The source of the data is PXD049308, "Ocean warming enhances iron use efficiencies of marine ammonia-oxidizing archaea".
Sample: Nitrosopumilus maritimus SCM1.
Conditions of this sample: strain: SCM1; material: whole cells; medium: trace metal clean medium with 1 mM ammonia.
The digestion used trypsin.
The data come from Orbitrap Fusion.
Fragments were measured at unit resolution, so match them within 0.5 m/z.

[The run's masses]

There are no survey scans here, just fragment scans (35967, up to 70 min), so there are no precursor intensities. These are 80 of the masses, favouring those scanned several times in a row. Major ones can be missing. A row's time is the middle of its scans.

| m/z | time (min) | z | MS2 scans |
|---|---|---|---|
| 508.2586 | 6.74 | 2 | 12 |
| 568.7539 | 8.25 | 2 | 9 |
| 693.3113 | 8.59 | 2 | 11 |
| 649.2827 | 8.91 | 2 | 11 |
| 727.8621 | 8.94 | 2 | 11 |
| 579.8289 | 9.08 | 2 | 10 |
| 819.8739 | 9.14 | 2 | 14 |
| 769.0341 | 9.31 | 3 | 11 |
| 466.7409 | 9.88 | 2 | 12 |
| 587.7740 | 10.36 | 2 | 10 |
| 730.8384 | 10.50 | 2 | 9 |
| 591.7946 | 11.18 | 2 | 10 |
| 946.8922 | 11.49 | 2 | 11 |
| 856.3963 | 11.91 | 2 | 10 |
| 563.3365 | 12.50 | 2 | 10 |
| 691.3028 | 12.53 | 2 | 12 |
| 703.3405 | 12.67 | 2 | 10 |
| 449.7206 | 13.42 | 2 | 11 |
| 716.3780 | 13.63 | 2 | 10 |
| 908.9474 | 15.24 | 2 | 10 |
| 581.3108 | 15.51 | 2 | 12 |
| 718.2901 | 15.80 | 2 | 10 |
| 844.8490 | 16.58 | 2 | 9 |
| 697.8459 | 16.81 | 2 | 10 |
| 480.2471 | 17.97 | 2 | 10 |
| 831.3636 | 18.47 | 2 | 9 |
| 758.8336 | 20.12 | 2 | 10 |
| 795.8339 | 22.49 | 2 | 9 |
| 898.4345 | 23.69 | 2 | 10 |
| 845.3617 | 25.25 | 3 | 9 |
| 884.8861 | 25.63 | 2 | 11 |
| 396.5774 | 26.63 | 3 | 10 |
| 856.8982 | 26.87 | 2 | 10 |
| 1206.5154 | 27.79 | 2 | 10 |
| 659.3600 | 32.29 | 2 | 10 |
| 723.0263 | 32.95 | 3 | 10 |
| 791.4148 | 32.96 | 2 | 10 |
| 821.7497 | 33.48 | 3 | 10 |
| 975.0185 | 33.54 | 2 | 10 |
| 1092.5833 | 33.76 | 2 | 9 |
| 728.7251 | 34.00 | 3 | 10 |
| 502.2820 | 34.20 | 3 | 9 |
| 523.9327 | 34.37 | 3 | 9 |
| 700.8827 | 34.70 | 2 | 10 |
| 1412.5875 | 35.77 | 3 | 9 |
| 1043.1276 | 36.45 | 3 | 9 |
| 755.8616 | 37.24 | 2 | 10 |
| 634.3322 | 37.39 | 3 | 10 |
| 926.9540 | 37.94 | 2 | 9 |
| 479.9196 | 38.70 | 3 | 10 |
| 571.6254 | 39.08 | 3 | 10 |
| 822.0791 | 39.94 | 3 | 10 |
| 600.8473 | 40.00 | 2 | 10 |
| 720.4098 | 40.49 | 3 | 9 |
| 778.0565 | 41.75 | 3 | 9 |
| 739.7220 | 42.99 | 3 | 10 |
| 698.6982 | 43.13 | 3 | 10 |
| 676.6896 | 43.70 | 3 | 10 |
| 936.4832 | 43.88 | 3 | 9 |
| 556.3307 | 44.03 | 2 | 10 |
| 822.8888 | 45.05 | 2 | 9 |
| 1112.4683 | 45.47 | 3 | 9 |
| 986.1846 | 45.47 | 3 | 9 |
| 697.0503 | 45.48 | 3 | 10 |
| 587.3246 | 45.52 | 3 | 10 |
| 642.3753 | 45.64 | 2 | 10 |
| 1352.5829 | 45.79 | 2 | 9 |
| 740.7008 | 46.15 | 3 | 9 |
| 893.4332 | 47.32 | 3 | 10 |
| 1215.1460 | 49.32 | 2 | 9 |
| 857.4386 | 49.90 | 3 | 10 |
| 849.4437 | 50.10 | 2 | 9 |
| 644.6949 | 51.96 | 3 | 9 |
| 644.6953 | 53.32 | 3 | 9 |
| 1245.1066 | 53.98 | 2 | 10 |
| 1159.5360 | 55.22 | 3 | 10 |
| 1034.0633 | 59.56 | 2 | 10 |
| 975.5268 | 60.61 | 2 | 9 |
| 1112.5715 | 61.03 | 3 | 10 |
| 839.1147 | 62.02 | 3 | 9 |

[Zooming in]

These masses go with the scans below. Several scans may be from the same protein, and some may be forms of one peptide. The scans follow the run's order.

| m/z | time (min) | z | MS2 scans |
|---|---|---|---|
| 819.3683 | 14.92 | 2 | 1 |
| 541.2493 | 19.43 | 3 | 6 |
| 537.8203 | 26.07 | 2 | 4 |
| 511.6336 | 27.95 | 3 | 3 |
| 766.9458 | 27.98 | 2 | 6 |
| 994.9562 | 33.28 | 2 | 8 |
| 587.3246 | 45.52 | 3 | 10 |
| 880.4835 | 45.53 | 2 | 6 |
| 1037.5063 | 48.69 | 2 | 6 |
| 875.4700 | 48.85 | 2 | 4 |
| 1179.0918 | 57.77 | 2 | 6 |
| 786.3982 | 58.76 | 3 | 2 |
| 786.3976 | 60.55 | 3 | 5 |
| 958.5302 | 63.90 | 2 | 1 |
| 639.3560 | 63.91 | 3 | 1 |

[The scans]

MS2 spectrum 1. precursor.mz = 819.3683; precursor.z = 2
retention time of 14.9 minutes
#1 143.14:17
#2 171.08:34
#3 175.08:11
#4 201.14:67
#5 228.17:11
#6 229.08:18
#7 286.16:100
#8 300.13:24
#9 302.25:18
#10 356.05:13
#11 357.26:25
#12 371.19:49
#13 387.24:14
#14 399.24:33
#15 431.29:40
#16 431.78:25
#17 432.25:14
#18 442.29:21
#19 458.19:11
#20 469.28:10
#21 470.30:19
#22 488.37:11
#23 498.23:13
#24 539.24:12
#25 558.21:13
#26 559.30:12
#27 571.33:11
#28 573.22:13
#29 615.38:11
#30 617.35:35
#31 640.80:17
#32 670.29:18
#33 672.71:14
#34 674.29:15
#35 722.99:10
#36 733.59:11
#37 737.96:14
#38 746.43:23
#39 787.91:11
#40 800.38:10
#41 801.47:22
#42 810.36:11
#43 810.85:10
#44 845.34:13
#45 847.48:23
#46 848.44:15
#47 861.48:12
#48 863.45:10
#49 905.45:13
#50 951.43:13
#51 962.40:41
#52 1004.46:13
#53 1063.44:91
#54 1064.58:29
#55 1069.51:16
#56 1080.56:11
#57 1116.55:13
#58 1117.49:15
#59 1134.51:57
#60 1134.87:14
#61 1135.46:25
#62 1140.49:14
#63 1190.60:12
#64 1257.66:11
Peak labels:
- 175.08: y1
- 558.21: y4
- 905.45: y7
- 1004.46: y8
- 1190.60: y10
- 1080.56: b10
- 800.38: y6-H2O
- 801.47: y6-NH3
- 1116.55: y9-NH3
- 810.36: p-H2O++
Peptide matches:
  VGC[+57.0215]MGEVSPYHVM[+15.9949]R | probable, 90%

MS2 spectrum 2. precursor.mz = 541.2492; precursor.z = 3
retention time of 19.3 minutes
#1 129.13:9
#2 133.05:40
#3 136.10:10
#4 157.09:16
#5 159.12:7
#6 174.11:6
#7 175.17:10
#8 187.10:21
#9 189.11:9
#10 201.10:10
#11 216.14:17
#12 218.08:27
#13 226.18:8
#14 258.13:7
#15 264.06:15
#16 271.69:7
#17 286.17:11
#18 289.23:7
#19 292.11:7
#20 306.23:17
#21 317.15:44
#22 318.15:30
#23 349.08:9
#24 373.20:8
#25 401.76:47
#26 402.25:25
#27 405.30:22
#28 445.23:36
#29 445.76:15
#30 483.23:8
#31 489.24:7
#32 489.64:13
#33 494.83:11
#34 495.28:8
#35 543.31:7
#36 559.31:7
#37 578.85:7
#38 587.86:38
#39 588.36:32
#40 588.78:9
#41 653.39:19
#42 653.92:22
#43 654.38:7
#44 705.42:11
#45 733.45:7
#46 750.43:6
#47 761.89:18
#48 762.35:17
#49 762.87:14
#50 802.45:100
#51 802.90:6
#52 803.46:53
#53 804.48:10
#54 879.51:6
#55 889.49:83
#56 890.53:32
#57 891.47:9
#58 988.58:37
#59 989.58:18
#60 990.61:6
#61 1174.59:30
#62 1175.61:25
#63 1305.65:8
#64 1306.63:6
Relative to scan 1, the neutral mass is about 16.00 Da lighter. Shared peaks include scan 1's y1. Shifted by that mass: that scan's y7 to 889.49, y8 to 988.58, y10 to 1174.59.
Peak labels:
- 175.17: y1
- 306.23: y2
- 405.30: y3
- 271.69: y4++
- 705.42: y5
- 802.45: y6
- 889.49: y7
- 445.23: y7++
- 988.58: y8
- 494.83: y8++
- 559.31: y9++
- 373.20: y9+++
- 1174.59: y10
- 587.86: y10++
- 1305.65: y11
- 653.39: y11++
- 489.64: y12+++
- 761.89: y13++
- 157.09: b2
- 317.15: b3
- 159.12: b3++
- 578.85: y10-H2O++
- 129.13: a2
- 401.76: b8-H2O++ or y6++
- 136.10: imm. Y
- 890.53: y7 isotope
- 989.58: y8 isotope
- 1175.61: y10 isotope
- 1306.63: y11 isotope
Peptide matches:
  VGC[+57.0215]MGEVSPYHVMR | secure, 99%

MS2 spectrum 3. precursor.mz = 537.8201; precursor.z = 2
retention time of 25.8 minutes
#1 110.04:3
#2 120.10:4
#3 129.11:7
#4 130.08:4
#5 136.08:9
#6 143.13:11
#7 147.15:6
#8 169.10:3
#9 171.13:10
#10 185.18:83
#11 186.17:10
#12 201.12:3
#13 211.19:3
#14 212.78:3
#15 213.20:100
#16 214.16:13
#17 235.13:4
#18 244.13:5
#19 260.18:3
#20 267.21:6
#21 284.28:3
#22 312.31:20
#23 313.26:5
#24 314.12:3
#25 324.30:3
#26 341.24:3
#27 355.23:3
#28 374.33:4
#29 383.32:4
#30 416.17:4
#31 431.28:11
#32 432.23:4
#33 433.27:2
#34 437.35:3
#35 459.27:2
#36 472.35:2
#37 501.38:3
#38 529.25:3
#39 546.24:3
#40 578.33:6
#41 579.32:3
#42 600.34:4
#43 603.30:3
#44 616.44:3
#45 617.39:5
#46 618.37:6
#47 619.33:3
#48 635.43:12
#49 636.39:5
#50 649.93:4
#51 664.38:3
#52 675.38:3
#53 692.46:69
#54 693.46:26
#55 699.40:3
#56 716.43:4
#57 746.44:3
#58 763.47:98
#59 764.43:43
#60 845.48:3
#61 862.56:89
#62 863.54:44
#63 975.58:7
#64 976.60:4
Peak labels:
- 147.15: y1
- 260.18: y2
- 374.33: y3
- 431.28: y4
- 578.33: y5
- 635.43: y6
- 692.46: y7
- 763.47: y8
- 862.56: y9
- 975.58: y10
- 213.20: b2
- 312.31: b3
- 383.32: b4
- 129.11: y1-H2O
- 617.39: y6-H2O
- 618.37: y6-NH3
- 675.38: y7-NH3
- 746.44: y8-NH3
- 845.48: y9-NH3
- 185.18: a2
- 284.28: a3
- 355.23: a4
- 616.44: a7
- 120.10: imm. F
- 432.23: y4 isotope
- 579.32: y5 isotope
- 619.33: y6-NH3 isotope
- 636.39: y6 isotope
- 693.46: y7 isotope
- 764.43: y8 isotope
- 863.54: y9 isotope
- 976.60: y10 isotope
Peptide matches:
  VLVAGGFGNLK | secure, 99%

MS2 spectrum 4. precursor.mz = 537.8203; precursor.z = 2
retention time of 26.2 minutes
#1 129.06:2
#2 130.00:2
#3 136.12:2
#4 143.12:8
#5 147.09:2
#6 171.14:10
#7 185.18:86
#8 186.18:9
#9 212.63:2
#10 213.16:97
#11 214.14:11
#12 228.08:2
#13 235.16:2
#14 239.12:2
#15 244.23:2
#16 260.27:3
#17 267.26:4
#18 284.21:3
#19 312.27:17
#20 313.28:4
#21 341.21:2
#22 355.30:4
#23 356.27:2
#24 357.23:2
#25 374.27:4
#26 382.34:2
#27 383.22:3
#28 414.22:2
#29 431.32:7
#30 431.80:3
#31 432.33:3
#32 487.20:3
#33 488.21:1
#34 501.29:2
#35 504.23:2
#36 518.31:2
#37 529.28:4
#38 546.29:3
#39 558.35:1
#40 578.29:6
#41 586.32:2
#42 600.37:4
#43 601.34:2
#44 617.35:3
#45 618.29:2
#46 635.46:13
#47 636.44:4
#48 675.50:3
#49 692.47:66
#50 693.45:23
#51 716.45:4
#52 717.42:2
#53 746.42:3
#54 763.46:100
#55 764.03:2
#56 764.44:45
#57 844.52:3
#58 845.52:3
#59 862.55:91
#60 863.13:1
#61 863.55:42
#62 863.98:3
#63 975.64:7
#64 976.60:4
Same precursor as scan 3 and at about the same time. Recurring here: that scan's y3, y4, y5, y6, y7, y8, y9 and y10.
Peak labels:
- 260.27: y2
- 374.27: y3
- 431.32: y4
- 578.29: y5
- 635.46: y6
- 692.47: y7
- 763.46: y8
- 862.55: y9
- 431.80: y9++
- 975.64: y10
- 213.16: b2
- 312.27: b3
- 383.22: b4
- 129.06: y1-H2O
- 617.35: y6-H2O
- 746.42: y8-NH3
- 844.52: y9-H2O
- 845.52: y9-NH3
- 185.18: a2
- 284.21: a3
- 355.30: a4
- 636.44: y6 isotope
- 693.45: y7 isotope
- 976.60: y10 isotope
Peptide matches:
  VLVAGGFGNLK | secure, 99%

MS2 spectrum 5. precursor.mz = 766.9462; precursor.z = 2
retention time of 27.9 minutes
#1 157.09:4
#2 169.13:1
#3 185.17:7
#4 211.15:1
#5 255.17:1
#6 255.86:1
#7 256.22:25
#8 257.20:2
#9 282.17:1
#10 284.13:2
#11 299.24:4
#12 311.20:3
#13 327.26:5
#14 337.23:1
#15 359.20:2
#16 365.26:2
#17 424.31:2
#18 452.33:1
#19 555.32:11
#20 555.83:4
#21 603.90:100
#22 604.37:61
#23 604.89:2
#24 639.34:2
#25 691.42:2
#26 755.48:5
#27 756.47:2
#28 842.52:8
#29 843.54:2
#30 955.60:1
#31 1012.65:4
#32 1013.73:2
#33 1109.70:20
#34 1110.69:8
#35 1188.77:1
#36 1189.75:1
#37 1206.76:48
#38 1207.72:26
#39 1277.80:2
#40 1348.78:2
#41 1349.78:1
Peak labels:
- 359.20: y3
- 755.48: y7
- 842.52: y8
- 1012.65: y10
- 1109.70: y11
- 555.32: y11++
- 1206.76: y12
- 603.90: y12++
- 185.17: b2
- 256.22: b3
- 327.26: b4
- 424.31: b5
- 691.42: b8
- 299.24: a4
- 756.47: y7 isotope
- 843.54: y8 isotope
- 1013.73: y10 isotope
- 1110.69: y11 isotope
- 1207.72: y12 isotope
Peptide matches:
  AIAAPPGISPISVSPR | secure, 99%

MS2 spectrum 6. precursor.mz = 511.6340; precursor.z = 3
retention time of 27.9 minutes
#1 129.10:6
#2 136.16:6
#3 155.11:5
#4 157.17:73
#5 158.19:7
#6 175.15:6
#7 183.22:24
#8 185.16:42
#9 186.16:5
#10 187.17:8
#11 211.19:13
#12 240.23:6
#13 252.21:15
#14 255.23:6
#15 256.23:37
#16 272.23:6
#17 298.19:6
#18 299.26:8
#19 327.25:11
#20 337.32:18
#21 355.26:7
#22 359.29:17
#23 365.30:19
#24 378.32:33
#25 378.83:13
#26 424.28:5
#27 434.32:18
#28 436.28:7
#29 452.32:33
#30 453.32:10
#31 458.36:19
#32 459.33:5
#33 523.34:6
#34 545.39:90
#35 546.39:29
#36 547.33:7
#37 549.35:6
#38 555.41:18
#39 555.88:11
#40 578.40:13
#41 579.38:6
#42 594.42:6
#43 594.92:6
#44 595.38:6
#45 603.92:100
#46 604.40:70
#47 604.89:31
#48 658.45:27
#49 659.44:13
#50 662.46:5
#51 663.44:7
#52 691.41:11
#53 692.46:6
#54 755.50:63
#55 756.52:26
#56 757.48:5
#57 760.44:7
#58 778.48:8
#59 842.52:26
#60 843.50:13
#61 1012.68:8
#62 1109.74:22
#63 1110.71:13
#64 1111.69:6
The same neutral mass as scan 5, in a different charge state and at about the same time. Shared peaks include scan 5's b8, y3, y7, y8, y10, y11, y11++ and y12++.
Peak labels:
- 175.15: y1
- 272.23: y2
- 359.29: y3
- 458.36: y4
- 545.39: y5
- 658.45: y6
- 755.50: y7
- 378.32: y7++
- 842.52: y8
- 1012.68: y10
- 1109.74: y11
- 555.41: y11++
- 603.92: y12++
- 185.16: b2
- 256.23: b3
- 327.25: b4
- 424.28: b5
- 578.40: b7
- 691.41: b8
- 778.48: b9
- 255.23: y2-NH3
- 594.92: y12-H2O++
- 337.32: b8-H2O++
- 760.44: b9-H2O
- 299.26: a4
- 157.17: a2 or y1-H2O
- 459.33: y4 isotope
- 546.39: y5 isotope
- 579.38: b7 isotope
- 659.44: y6 isotope
- 692.46: b8 isotope
- 756.52: y7 isotope
- 843.50: y8 isotope
- 1110.71: y11 isotope
Peptide matches:
  AIAAPPGISPISVSPR | secure, 99%

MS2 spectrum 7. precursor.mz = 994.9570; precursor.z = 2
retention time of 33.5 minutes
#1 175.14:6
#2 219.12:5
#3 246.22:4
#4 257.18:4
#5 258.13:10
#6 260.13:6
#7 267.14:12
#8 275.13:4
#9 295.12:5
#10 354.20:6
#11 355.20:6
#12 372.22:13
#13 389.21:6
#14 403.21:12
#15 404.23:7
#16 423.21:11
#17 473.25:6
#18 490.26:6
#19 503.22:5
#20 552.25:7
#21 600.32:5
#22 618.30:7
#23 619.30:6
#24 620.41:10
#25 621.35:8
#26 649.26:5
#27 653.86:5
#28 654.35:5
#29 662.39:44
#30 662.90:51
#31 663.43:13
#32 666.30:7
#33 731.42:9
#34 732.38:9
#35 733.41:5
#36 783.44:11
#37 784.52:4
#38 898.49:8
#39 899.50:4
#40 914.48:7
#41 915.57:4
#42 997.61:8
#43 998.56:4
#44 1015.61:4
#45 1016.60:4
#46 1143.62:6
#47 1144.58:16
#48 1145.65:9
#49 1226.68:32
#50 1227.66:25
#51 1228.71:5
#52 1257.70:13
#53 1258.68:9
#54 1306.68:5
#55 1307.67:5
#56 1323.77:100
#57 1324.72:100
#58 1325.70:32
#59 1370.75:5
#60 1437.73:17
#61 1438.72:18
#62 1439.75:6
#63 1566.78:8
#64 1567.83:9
Peak labels:
- 175.14: y1
- 246.22: y2
- 473.25: y4
- 620.41: y5
- 783.44: y6
- 914.48: y7
- 1015.61: y8
- 1226.68: y10
- 1323.77: y11
- 662.39: y11++
- 1437.73: y12
- 1566.78: y13
- 295.12: b2
- 423.21: b3
- 552.25: b4
- 666.30: b5
- 997.61: y8-H2O
- 1306.68: y11-NH3
- 649.26: b5-NH3
- 267.14: a2
- 784.52: y6 isotope
- 915.57: y7 isotope
- 1227.66: y10 isotope
- 1307.67: y11-NH3 isotope
- 1324.72: y11 isotope
- 1438.72: y12 isotope
- 1567.83: y13 isotope
Peptide matches:
  YMQENPPNTMYFNLAR | secure, 99%

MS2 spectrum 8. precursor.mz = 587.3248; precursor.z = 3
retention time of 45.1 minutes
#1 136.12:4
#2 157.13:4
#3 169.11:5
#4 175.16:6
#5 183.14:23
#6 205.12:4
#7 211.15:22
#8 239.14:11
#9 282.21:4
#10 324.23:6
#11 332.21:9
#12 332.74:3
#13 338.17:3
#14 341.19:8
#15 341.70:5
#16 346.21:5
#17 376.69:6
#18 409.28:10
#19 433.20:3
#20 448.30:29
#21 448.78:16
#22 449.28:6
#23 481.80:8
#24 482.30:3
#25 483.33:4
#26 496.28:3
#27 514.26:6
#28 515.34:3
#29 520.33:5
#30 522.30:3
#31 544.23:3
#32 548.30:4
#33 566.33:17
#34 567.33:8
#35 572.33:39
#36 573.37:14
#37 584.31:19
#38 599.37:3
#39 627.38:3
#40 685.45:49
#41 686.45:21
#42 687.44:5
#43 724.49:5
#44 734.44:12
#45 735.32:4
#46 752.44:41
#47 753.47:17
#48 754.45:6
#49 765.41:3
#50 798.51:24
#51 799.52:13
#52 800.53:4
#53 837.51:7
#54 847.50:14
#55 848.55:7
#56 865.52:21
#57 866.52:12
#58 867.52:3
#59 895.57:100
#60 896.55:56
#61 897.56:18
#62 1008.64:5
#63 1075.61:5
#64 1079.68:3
Peak labels:
- 175.16: y1
- 338.17: y2
- 409.28: y3
- 205.12: y3++
- 572.33: y4
- 685.45: y5
- 798.51: y6
- 895.57: y7
- 448.30: y7++
- 1008.64: y8
- 1079.68: y9
- 239.14: b2
- 483.33: b4
- 584.31: b5
- 341.19: b6++
- 752.44: b7
- 376.69: b7++
- 865.52: b8
- 433.20: b8++
- 481.80: b9++
- 1075.61: b10
- 157.13: y1-H2O
- 566.33: b5-H2O
- 734.44: b7-H2O
- 847.50: b8-H2O
- 211.15: a2
- 136.12: imm. Y
- 567.33: b5-H2O isotope
- 573.37: y4 isotope
- 686.45: y5 isotope
- 735.32: b7-H2O isotope
- 753.47: b7 isotope
- 799.52: y6 isotope
- 848.55: b8-H2O isotope
- 866.52: b8 isotope
- 896.55: y7 isotope
Peptide matches:
  HTPFTPALPLLYAYR | secure, 99%

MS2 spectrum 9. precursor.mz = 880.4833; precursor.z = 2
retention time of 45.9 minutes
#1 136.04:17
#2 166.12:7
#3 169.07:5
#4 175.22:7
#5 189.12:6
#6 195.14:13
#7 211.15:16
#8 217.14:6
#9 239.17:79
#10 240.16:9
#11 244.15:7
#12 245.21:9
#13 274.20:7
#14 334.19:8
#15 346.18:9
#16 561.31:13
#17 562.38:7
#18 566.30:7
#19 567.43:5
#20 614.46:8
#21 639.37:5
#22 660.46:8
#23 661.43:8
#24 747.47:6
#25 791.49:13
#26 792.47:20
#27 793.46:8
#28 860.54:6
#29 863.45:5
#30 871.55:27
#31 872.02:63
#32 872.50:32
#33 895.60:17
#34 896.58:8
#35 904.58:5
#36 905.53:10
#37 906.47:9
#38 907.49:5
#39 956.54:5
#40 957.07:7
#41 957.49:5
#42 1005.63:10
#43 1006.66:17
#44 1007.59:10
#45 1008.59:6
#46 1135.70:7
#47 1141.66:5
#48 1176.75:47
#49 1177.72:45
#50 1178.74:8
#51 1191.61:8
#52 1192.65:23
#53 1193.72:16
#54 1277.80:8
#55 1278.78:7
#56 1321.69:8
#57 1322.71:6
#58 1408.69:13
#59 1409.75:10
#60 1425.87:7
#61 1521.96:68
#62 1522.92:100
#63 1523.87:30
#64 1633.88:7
The same neutral mass as scan 8, in a different charge state. Shared peaks include scan 8's b2, y1 and y7.
Peak labels:
- 175.22: y1
- 895.60: y7
- 1176.75: y10
- 1277.80: y11
- 639.37: y11++
- 1521.96: y13
- 239.17: b2
- 566.30: b5-H2O
- 211.15: a2
- 871.55: p-H2O++
- 136.04: imm. Y
- 896.58: y7 isotope
- 1278.78: y11 isotope
Peptide matches:
  HTPFTPALPLLYAYR | probable, 90%

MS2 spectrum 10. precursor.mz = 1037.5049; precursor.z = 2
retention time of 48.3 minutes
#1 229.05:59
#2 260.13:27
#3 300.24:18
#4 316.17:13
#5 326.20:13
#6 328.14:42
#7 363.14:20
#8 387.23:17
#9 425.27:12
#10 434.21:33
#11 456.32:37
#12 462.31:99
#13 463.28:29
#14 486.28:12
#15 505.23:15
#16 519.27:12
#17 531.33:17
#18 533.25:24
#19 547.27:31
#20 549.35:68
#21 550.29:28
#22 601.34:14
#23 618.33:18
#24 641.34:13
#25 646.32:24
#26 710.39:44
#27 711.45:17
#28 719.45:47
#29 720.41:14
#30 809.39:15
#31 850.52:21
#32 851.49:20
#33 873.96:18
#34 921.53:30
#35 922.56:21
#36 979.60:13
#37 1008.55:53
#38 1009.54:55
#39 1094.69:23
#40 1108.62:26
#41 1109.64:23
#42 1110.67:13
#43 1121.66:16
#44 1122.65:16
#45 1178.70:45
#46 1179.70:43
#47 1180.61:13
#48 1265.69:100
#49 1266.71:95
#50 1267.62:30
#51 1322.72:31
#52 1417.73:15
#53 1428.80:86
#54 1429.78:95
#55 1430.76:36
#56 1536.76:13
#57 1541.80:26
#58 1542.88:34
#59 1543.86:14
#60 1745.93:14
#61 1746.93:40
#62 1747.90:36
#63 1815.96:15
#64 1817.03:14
Peak labels:
- 462.31: y4
- 549.35: y5
- 719.45: y7
- 850.52: y8
- 921.53: y9
- 1008.55: y10
- 1121.66: y11
- 1178.70: y12
- 1265.69: y13
- 1428.80: y14
- 1541.80: y15
- 260.13: b2
- 533.25: b5
- 646.32: b6
- 809.39: b7
- 531.33: y5-H2O
- 434.21: a4
- 505.23: a5
- 618.33: a6
- 463.28: y4 isotope
- 550.29: y5 isotope
- 720.41: y7 isotope
- 922.56: y9 isotope
- 1266.71: y13 isotope
- 1429.78: y14 isotope
Peptide matches:
  VC[+57.0215]SDALYSGLSAMGLSPFAK | secure, 99%

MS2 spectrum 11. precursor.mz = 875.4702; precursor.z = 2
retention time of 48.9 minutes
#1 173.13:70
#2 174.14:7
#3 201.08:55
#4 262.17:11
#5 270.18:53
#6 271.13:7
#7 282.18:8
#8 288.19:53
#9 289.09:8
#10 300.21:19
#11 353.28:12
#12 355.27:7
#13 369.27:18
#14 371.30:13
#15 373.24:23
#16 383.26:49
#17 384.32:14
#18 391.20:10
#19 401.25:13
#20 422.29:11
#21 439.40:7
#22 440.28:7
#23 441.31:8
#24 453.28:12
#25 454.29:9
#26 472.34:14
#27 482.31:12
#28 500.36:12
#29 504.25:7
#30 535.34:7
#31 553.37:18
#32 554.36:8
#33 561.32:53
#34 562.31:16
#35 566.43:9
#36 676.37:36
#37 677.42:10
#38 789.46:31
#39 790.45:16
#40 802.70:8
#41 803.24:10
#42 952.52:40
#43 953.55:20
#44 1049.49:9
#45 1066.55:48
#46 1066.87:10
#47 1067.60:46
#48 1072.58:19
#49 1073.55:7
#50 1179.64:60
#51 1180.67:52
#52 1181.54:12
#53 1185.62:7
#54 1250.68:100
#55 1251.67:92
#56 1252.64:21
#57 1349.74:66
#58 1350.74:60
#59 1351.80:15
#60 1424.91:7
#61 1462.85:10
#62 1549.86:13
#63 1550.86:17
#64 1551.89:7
Peak labels:
- 262.17: y2
- 391.20: y3
- 504.25: y4
- 561.32: y5
- 676.37: y6
- 789.46: y7
- 952.52: y8
- 1066.55: y9
- 1179.64: y10
- 1250.68: y11
- 1349.74: y12
- 1462.85: y13
- 1549.86: y14
- 201.08: b2
- 288.19: b3
- 401.25: b4
- 500.36: b5
- 1049.49: y9-NH3
- 270.18: b3-H2O
- 383.26: b4-H2O
- 482.31: b5-H2O
- 553.37: b6-H2O
- 173.13: a2
- 472.34: a5
- 373.24: a4 or y3-H2O
- 384.32: b4-H2O isotope
- 562.31: y5 isotope
- 677.42: y6 isotope
- 790.45: y7 isotope
- 953.55: y8 isotope
- 1180.67: y10 isotope
- 1251.67: y11 isotope
- 1350.74: y12 isotope
Peptide matches:
  SISIVALNYLDGLEDK | secure, 99%

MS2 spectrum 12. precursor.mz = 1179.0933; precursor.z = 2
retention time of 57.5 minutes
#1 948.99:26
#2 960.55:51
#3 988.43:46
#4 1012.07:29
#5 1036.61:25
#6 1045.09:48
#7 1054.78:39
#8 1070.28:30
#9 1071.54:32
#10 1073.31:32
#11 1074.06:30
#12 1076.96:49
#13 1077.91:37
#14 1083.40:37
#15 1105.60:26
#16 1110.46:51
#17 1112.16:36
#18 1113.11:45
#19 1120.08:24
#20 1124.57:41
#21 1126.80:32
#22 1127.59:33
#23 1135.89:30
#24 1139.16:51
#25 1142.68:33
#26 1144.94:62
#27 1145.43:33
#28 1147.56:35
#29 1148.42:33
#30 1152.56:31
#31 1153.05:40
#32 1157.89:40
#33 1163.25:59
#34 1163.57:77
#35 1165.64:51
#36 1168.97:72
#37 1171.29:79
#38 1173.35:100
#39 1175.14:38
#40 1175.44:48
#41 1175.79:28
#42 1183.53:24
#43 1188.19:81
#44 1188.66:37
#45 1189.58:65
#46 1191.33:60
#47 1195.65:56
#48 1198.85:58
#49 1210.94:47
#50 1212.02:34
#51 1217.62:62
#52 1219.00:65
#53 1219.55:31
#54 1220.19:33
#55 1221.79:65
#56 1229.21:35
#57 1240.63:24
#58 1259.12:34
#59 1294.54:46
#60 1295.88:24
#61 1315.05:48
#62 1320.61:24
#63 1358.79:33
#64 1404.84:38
Peak labels: none made
Peptide matches:
  TISAISSTLAMMGYEVDAQAGLK | uncertain, 60%
  other | uncertain, 40%

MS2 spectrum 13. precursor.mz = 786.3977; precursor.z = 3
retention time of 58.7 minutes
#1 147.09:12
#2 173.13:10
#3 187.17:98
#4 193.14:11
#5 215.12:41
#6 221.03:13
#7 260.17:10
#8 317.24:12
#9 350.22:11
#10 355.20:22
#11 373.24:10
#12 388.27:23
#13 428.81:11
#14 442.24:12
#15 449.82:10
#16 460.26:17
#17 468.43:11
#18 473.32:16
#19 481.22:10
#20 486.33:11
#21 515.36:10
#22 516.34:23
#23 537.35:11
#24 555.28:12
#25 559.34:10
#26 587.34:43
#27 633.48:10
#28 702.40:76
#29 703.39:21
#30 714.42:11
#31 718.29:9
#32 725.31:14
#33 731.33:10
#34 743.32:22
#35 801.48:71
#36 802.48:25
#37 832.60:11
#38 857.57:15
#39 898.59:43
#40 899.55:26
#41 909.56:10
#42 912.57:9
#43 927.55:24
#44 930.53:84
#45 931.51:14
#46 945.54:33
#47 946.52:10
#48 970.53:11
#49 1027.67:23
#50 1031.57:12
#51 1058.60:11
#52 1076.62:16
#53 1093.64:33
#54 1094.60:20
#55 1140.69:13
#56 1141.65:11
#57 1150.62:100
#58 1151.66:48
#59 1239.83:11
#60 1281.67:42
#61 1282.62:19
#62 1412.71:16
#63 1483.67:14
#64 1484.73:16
Peak labels:
- 147.09: y1
- 260.17: y2
- 317.24: y3
- 388.27: y4
- 516.34: y5
- 587.34: y6
- 702.40: y7
- 801.48: y8
- 930.53: y9
- 1093.64: y10
- 1150.62: y11
- 1281.67: y12
- 1412.71: y13
- 1483.67: y14
- 215.12: b2
- 373.24: b4
- 486.33: b5
- 945.54: b10
- 473.32: b10++
- 1076.62: b11
- 714.42: b14++
- 355.20: b4-H2O
- 555.28: b6-H2O
- 743.32: b8-H2O
- 1058.60: b11-H2O
- 187.17: a2
- 912.57: b18-H2O++ or y9-H2O
- 927.55: b10-H2O or y18-H2O++
- 703.39: y7 isotope
- 802.48: y8 isotope
- 931.51: y9 isotope
- 946.52: b10 isotope
- 1094.60: y10 isotope
- 1151.66: y11 isotope
- 1282.62: y12 isotope
Peptide matches:
  TISAISSTLAMMGYEVDAQAGLK | secure, 99%

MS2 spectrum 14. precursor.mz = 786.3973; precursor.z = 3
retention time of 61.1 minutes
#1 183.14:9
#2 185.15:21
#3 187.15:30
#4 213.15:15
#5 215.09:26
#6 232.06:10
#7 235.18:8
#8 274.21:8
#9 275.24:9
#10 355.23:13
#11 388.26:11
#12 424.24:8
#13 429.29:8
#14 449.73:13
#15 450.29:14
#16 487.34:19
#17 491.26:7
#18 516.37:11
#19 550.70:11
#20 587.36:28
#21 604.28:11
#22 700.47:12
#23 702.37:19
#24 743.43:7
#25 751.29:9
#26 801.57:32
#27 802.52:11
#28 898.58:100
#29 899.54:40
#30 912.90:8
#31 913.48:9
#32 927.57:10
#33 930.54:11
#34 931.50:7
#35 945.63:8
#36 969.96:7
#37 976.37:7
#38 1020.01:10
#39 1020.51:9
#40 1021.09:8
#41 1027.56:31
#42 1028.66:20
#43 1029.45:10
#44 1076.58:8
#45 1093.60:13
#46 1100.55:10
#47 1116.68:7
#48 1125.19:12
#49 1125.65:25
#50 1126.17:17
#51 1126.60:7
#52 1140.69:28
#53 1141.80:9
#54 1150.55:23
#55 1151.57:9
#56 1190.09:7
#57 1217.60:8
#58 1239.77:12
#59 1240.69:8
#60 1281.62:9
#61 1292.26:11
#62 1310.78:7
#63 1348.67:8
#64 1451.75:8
The same precursor as scan 13, but 2 min later. Recurring here: that scan's y5, y6, y7, y8, y9, y10, y11 and y12.
Peak labels:
- 388.26: y4
- 516.37: y5
- 587.36: y6
- 702.37: y7
- 801.57: y8
- 930.54: y9
- 1093.60: y10
- 1150.55: y11
- 1281.62: y12
- 215.09: b2
- 945.63: b10
- 1076.58: b11
- 604.28: b12++
- 913.48: y9-NH3
- 355.23: b4-H2O
- 743.43: b8-H2O
- 976.37: b19-H2O++
- 187.15: a2
- 274.21: a3
- 927.57: b10-H2O or y18-H2O++
- 802.52: y8 isotope
- 931.50: y9 isotope
- 1151.57: y11 isotope
Peptide matches:
  TISAISSTLAMMGYEVDAQAGLK | secure, 99%

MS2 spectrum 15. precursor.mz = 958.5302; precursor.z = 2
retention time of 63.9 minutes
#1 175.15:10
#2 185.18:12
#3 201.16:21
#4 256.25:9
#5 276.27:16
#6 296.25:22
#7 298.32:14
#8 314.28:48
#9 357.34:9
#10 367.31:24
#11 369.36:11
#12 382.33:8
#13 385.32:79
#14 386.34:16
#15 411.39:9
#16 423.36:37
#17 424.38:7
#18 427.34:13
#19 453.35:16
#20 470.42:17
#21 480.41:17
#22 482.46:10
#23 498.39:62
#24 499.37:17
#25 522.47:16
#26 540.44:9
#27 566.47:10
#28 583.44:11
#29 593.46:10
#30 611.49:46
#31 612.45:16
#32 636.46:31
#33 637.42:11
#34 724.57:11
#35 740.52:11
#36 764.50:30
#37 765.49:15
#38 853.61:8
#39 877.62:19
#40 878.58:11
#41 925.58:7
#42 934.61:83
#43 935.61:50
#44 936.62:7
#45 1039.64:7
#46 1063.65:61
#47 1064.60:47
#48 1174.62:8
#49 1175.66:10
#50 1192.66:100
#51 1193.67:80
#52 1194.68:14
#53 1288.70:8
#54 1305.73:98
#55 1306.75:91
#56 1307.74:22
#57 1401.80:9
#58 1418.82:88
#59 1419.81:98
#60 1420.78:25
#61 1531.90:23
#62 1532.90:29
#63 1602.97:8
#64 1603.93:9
Peak labels:
- 175.15: y1
- 276.27: y2
- 423.36: y3
- 522.47: y4
- 636.46: y5
- 764.50: y6
- 877.62: y7
- 934.61: y8
- 1063.65: y9
- 1192.66: y10
- 1305.73: y11
- 1418.82: y12
- 1531.90: y13
- 1602.97: y14
- 201.16: b2
- 314.28: b3
- 385.32: b4
- 498.39: b5
- 611.49: b6
- 724.57: b7
- 853.61: b8
- 1039.64: b10
- 1174.62: y10-H2O
- 1175.66: y10-NH3
- 1288.70: y11-NH3
- 1401.80: y12-NH3
- 296.25: b3-H2O
- 367.31: b4-H2O
- 480.41: b5-H2O
- 593.46: b6-H2O
- 357.34: a4
- 470.42: a5
- 583.44: a6
- 386.34: b4 isotope
- 424.38: y3 isotope
- 499.37: b5 isotope
- 612.45: b6 isotope
- 637.42: y5 isotope
- 765.49: y6 isotope
- 878.58: y7 isotope
- 935.61: y8 isotope
- 1064.60: y9 isotope
- 1193.67: y10 isotope
- 1306.75: y11 isotope
- 1603.93: y14 isotope
Peptide matches:
  EALAILLEEGLQNVFTR | secure, 99%

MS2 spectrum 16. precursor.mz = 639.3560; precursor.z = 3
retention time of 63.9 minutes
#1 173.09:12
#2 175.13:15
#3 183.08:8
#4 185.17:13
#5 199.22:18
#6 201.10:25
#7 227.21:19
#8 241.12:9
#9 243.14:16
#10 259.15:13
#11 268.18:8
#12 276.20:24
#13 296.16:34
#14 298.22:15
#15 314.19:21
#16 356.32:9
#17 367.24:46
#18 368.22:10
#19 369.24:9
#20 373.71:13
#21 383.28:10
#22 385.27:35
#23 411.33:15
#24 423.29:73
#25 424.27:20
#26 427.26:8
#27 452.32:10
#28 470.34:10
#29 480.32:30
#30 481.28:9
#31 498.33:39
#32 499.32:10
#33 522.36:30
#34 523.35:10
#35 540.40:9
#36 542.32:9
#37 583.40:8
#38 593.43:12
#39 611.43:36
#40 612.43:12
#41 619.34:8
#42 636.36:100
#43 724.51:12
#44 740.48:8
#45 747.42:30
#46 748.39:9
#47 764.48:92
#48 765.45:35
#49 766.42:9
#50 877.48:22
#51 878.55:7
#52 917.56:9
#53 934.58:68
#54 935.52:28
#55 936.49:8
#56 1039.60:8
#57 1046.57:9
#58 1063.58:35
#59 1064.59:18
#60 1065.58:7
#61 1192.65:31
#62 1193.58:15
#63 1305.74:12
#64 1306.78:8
Same neutral mass as scan 15, in a different charge state and at about the same time. Recurring here: scan 15's y4, y5, y6, y7, y8, y9, y10 and y11.
Peak labels:
- 175.13: y1
- 276.20: y2
- 423.29: y3
- 522.36: y4
- 636.36: y5
- 764.48: y6
- 877.48: y7
- 934.58: y8
- 1063.58: y9
- 1192.65: y10
- 1305.74: y11
- 201.10: b2
- 314.19: b3
- 385.27: b4
- 498.33: b5
- 611.43: b6
- 724.51: b7
- 427.26: b8++
- 1039.60: b10
- 259.15: y2-NH3
- 619.34: y5-NH3
- 917.56: y8-NH3
- 1046.57: y9-NH3
- 183.08: b2-H2O
- 296.16: b3-H2O
- 367.24: b4-H2O
- 480.32: b5-H2O
- 593.43: b6-H2O
- 173.09: a2
- 470.34: a5
- 583.40: a6
- 747.42: b14++ or y6-NH3
- 368.22: b4-H2O isotope
- 424.27: y3 isotope
- 481.28: b5-H2O isotope
- 499.32: b5 isotope
- 523.35: y4 isotope
- 612.43: b6 isotope
- 765.45: y6 isotope
- 878.55: y7 isotope
- 935.52: y8 isotope
- 1064.59: y9 isotope
- 1193.58: y10 isotope
- 1306.78: y11 isotope
Peptide matches:
  EALAILLEEGLQNVFTR | secure, 99%

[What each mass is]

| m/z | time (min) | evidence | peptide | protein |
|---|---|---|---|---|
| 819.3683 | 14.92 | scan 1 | VGC[+57.0215]MGEVSPYHVM[+15.9949]R | Serine--pyruvate transaminase (A9A2V0) |
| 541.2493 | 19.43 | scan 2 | VGC[+57.0215]MGEVSPYHVMR | Serine--pyruvate transaminase (A9A2V0) |
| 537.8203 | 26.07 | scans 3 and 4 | VLVAGGFGNLK | Serine--pyruvate transaminase (A9A2V0) |
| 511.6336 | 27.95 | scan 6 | AIAAPPGISPISVSPR | Serine--pyruvate transaminase (A9A2V0) |
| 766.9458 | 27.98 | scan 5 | AIAAPPGISPISVSPR | Serine--pyruvate transaminase (A9A2V0) |
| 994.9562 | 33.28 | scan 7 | YMQENPPNTMYFNLAR | Serine--pyruvate transaminase (A9A2V0) |
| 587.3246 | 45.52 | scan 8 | HTPFTPALPLLYAYR | Serine--pyruvate transaminase (A9A2V0) |
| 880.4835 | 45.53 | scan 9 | HTPFTPALPLLYAYR | Serine--pyruvate transaminase (A9A2V0) |
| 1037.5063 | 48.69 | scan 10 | VC[+57.0215]SDALYSGLSAMGLSPFAK | Serine--pyruvate transaminase (A9A2V0) |
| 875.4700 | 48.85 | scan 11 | SISIVALNYLDGLEDK | Serine--pyruvate transaminase (A9A2V0) |
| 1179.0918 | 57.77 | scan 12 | TISAISSTLAMMGYEVDAQAGLK (uncertain) | Serine--pyruvate transaminase (A9A2V0), if the peptide is right |
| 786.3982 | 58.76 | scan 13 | TISAISSTLAMMGYEVDAQAGLK | Serine--pyruvate transaminase (A9A2V0) |
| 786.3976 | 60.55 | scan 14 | TISAISSTLAMMGYEVDAQAGLK | Serine--pyruvate transaminase (A9A2V0) |
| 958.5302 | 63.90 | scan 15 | EALAILLEEGLQNVFTR | Serine--pyruvate transaminase (A9A2V0) |
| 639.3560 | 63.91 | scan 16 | EALAILLEEGLQNVFTR | Serine--pyruvate transaminase (A9A2V0) |

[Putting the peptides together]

- Scans 1, 2, 3, 4, 5, 6, 7, 8, 9, 10, 11, 13, 14, 15 and 16: 9 peptides of Serine--pyruvate transaminase (Nmar_1731, A9A2V0). These scans cover residues 191-206, 210-225, 235-266, 269-288, 293-308, 320-330 and 336-372 of its 381 residues. Scan 12 may belong here too.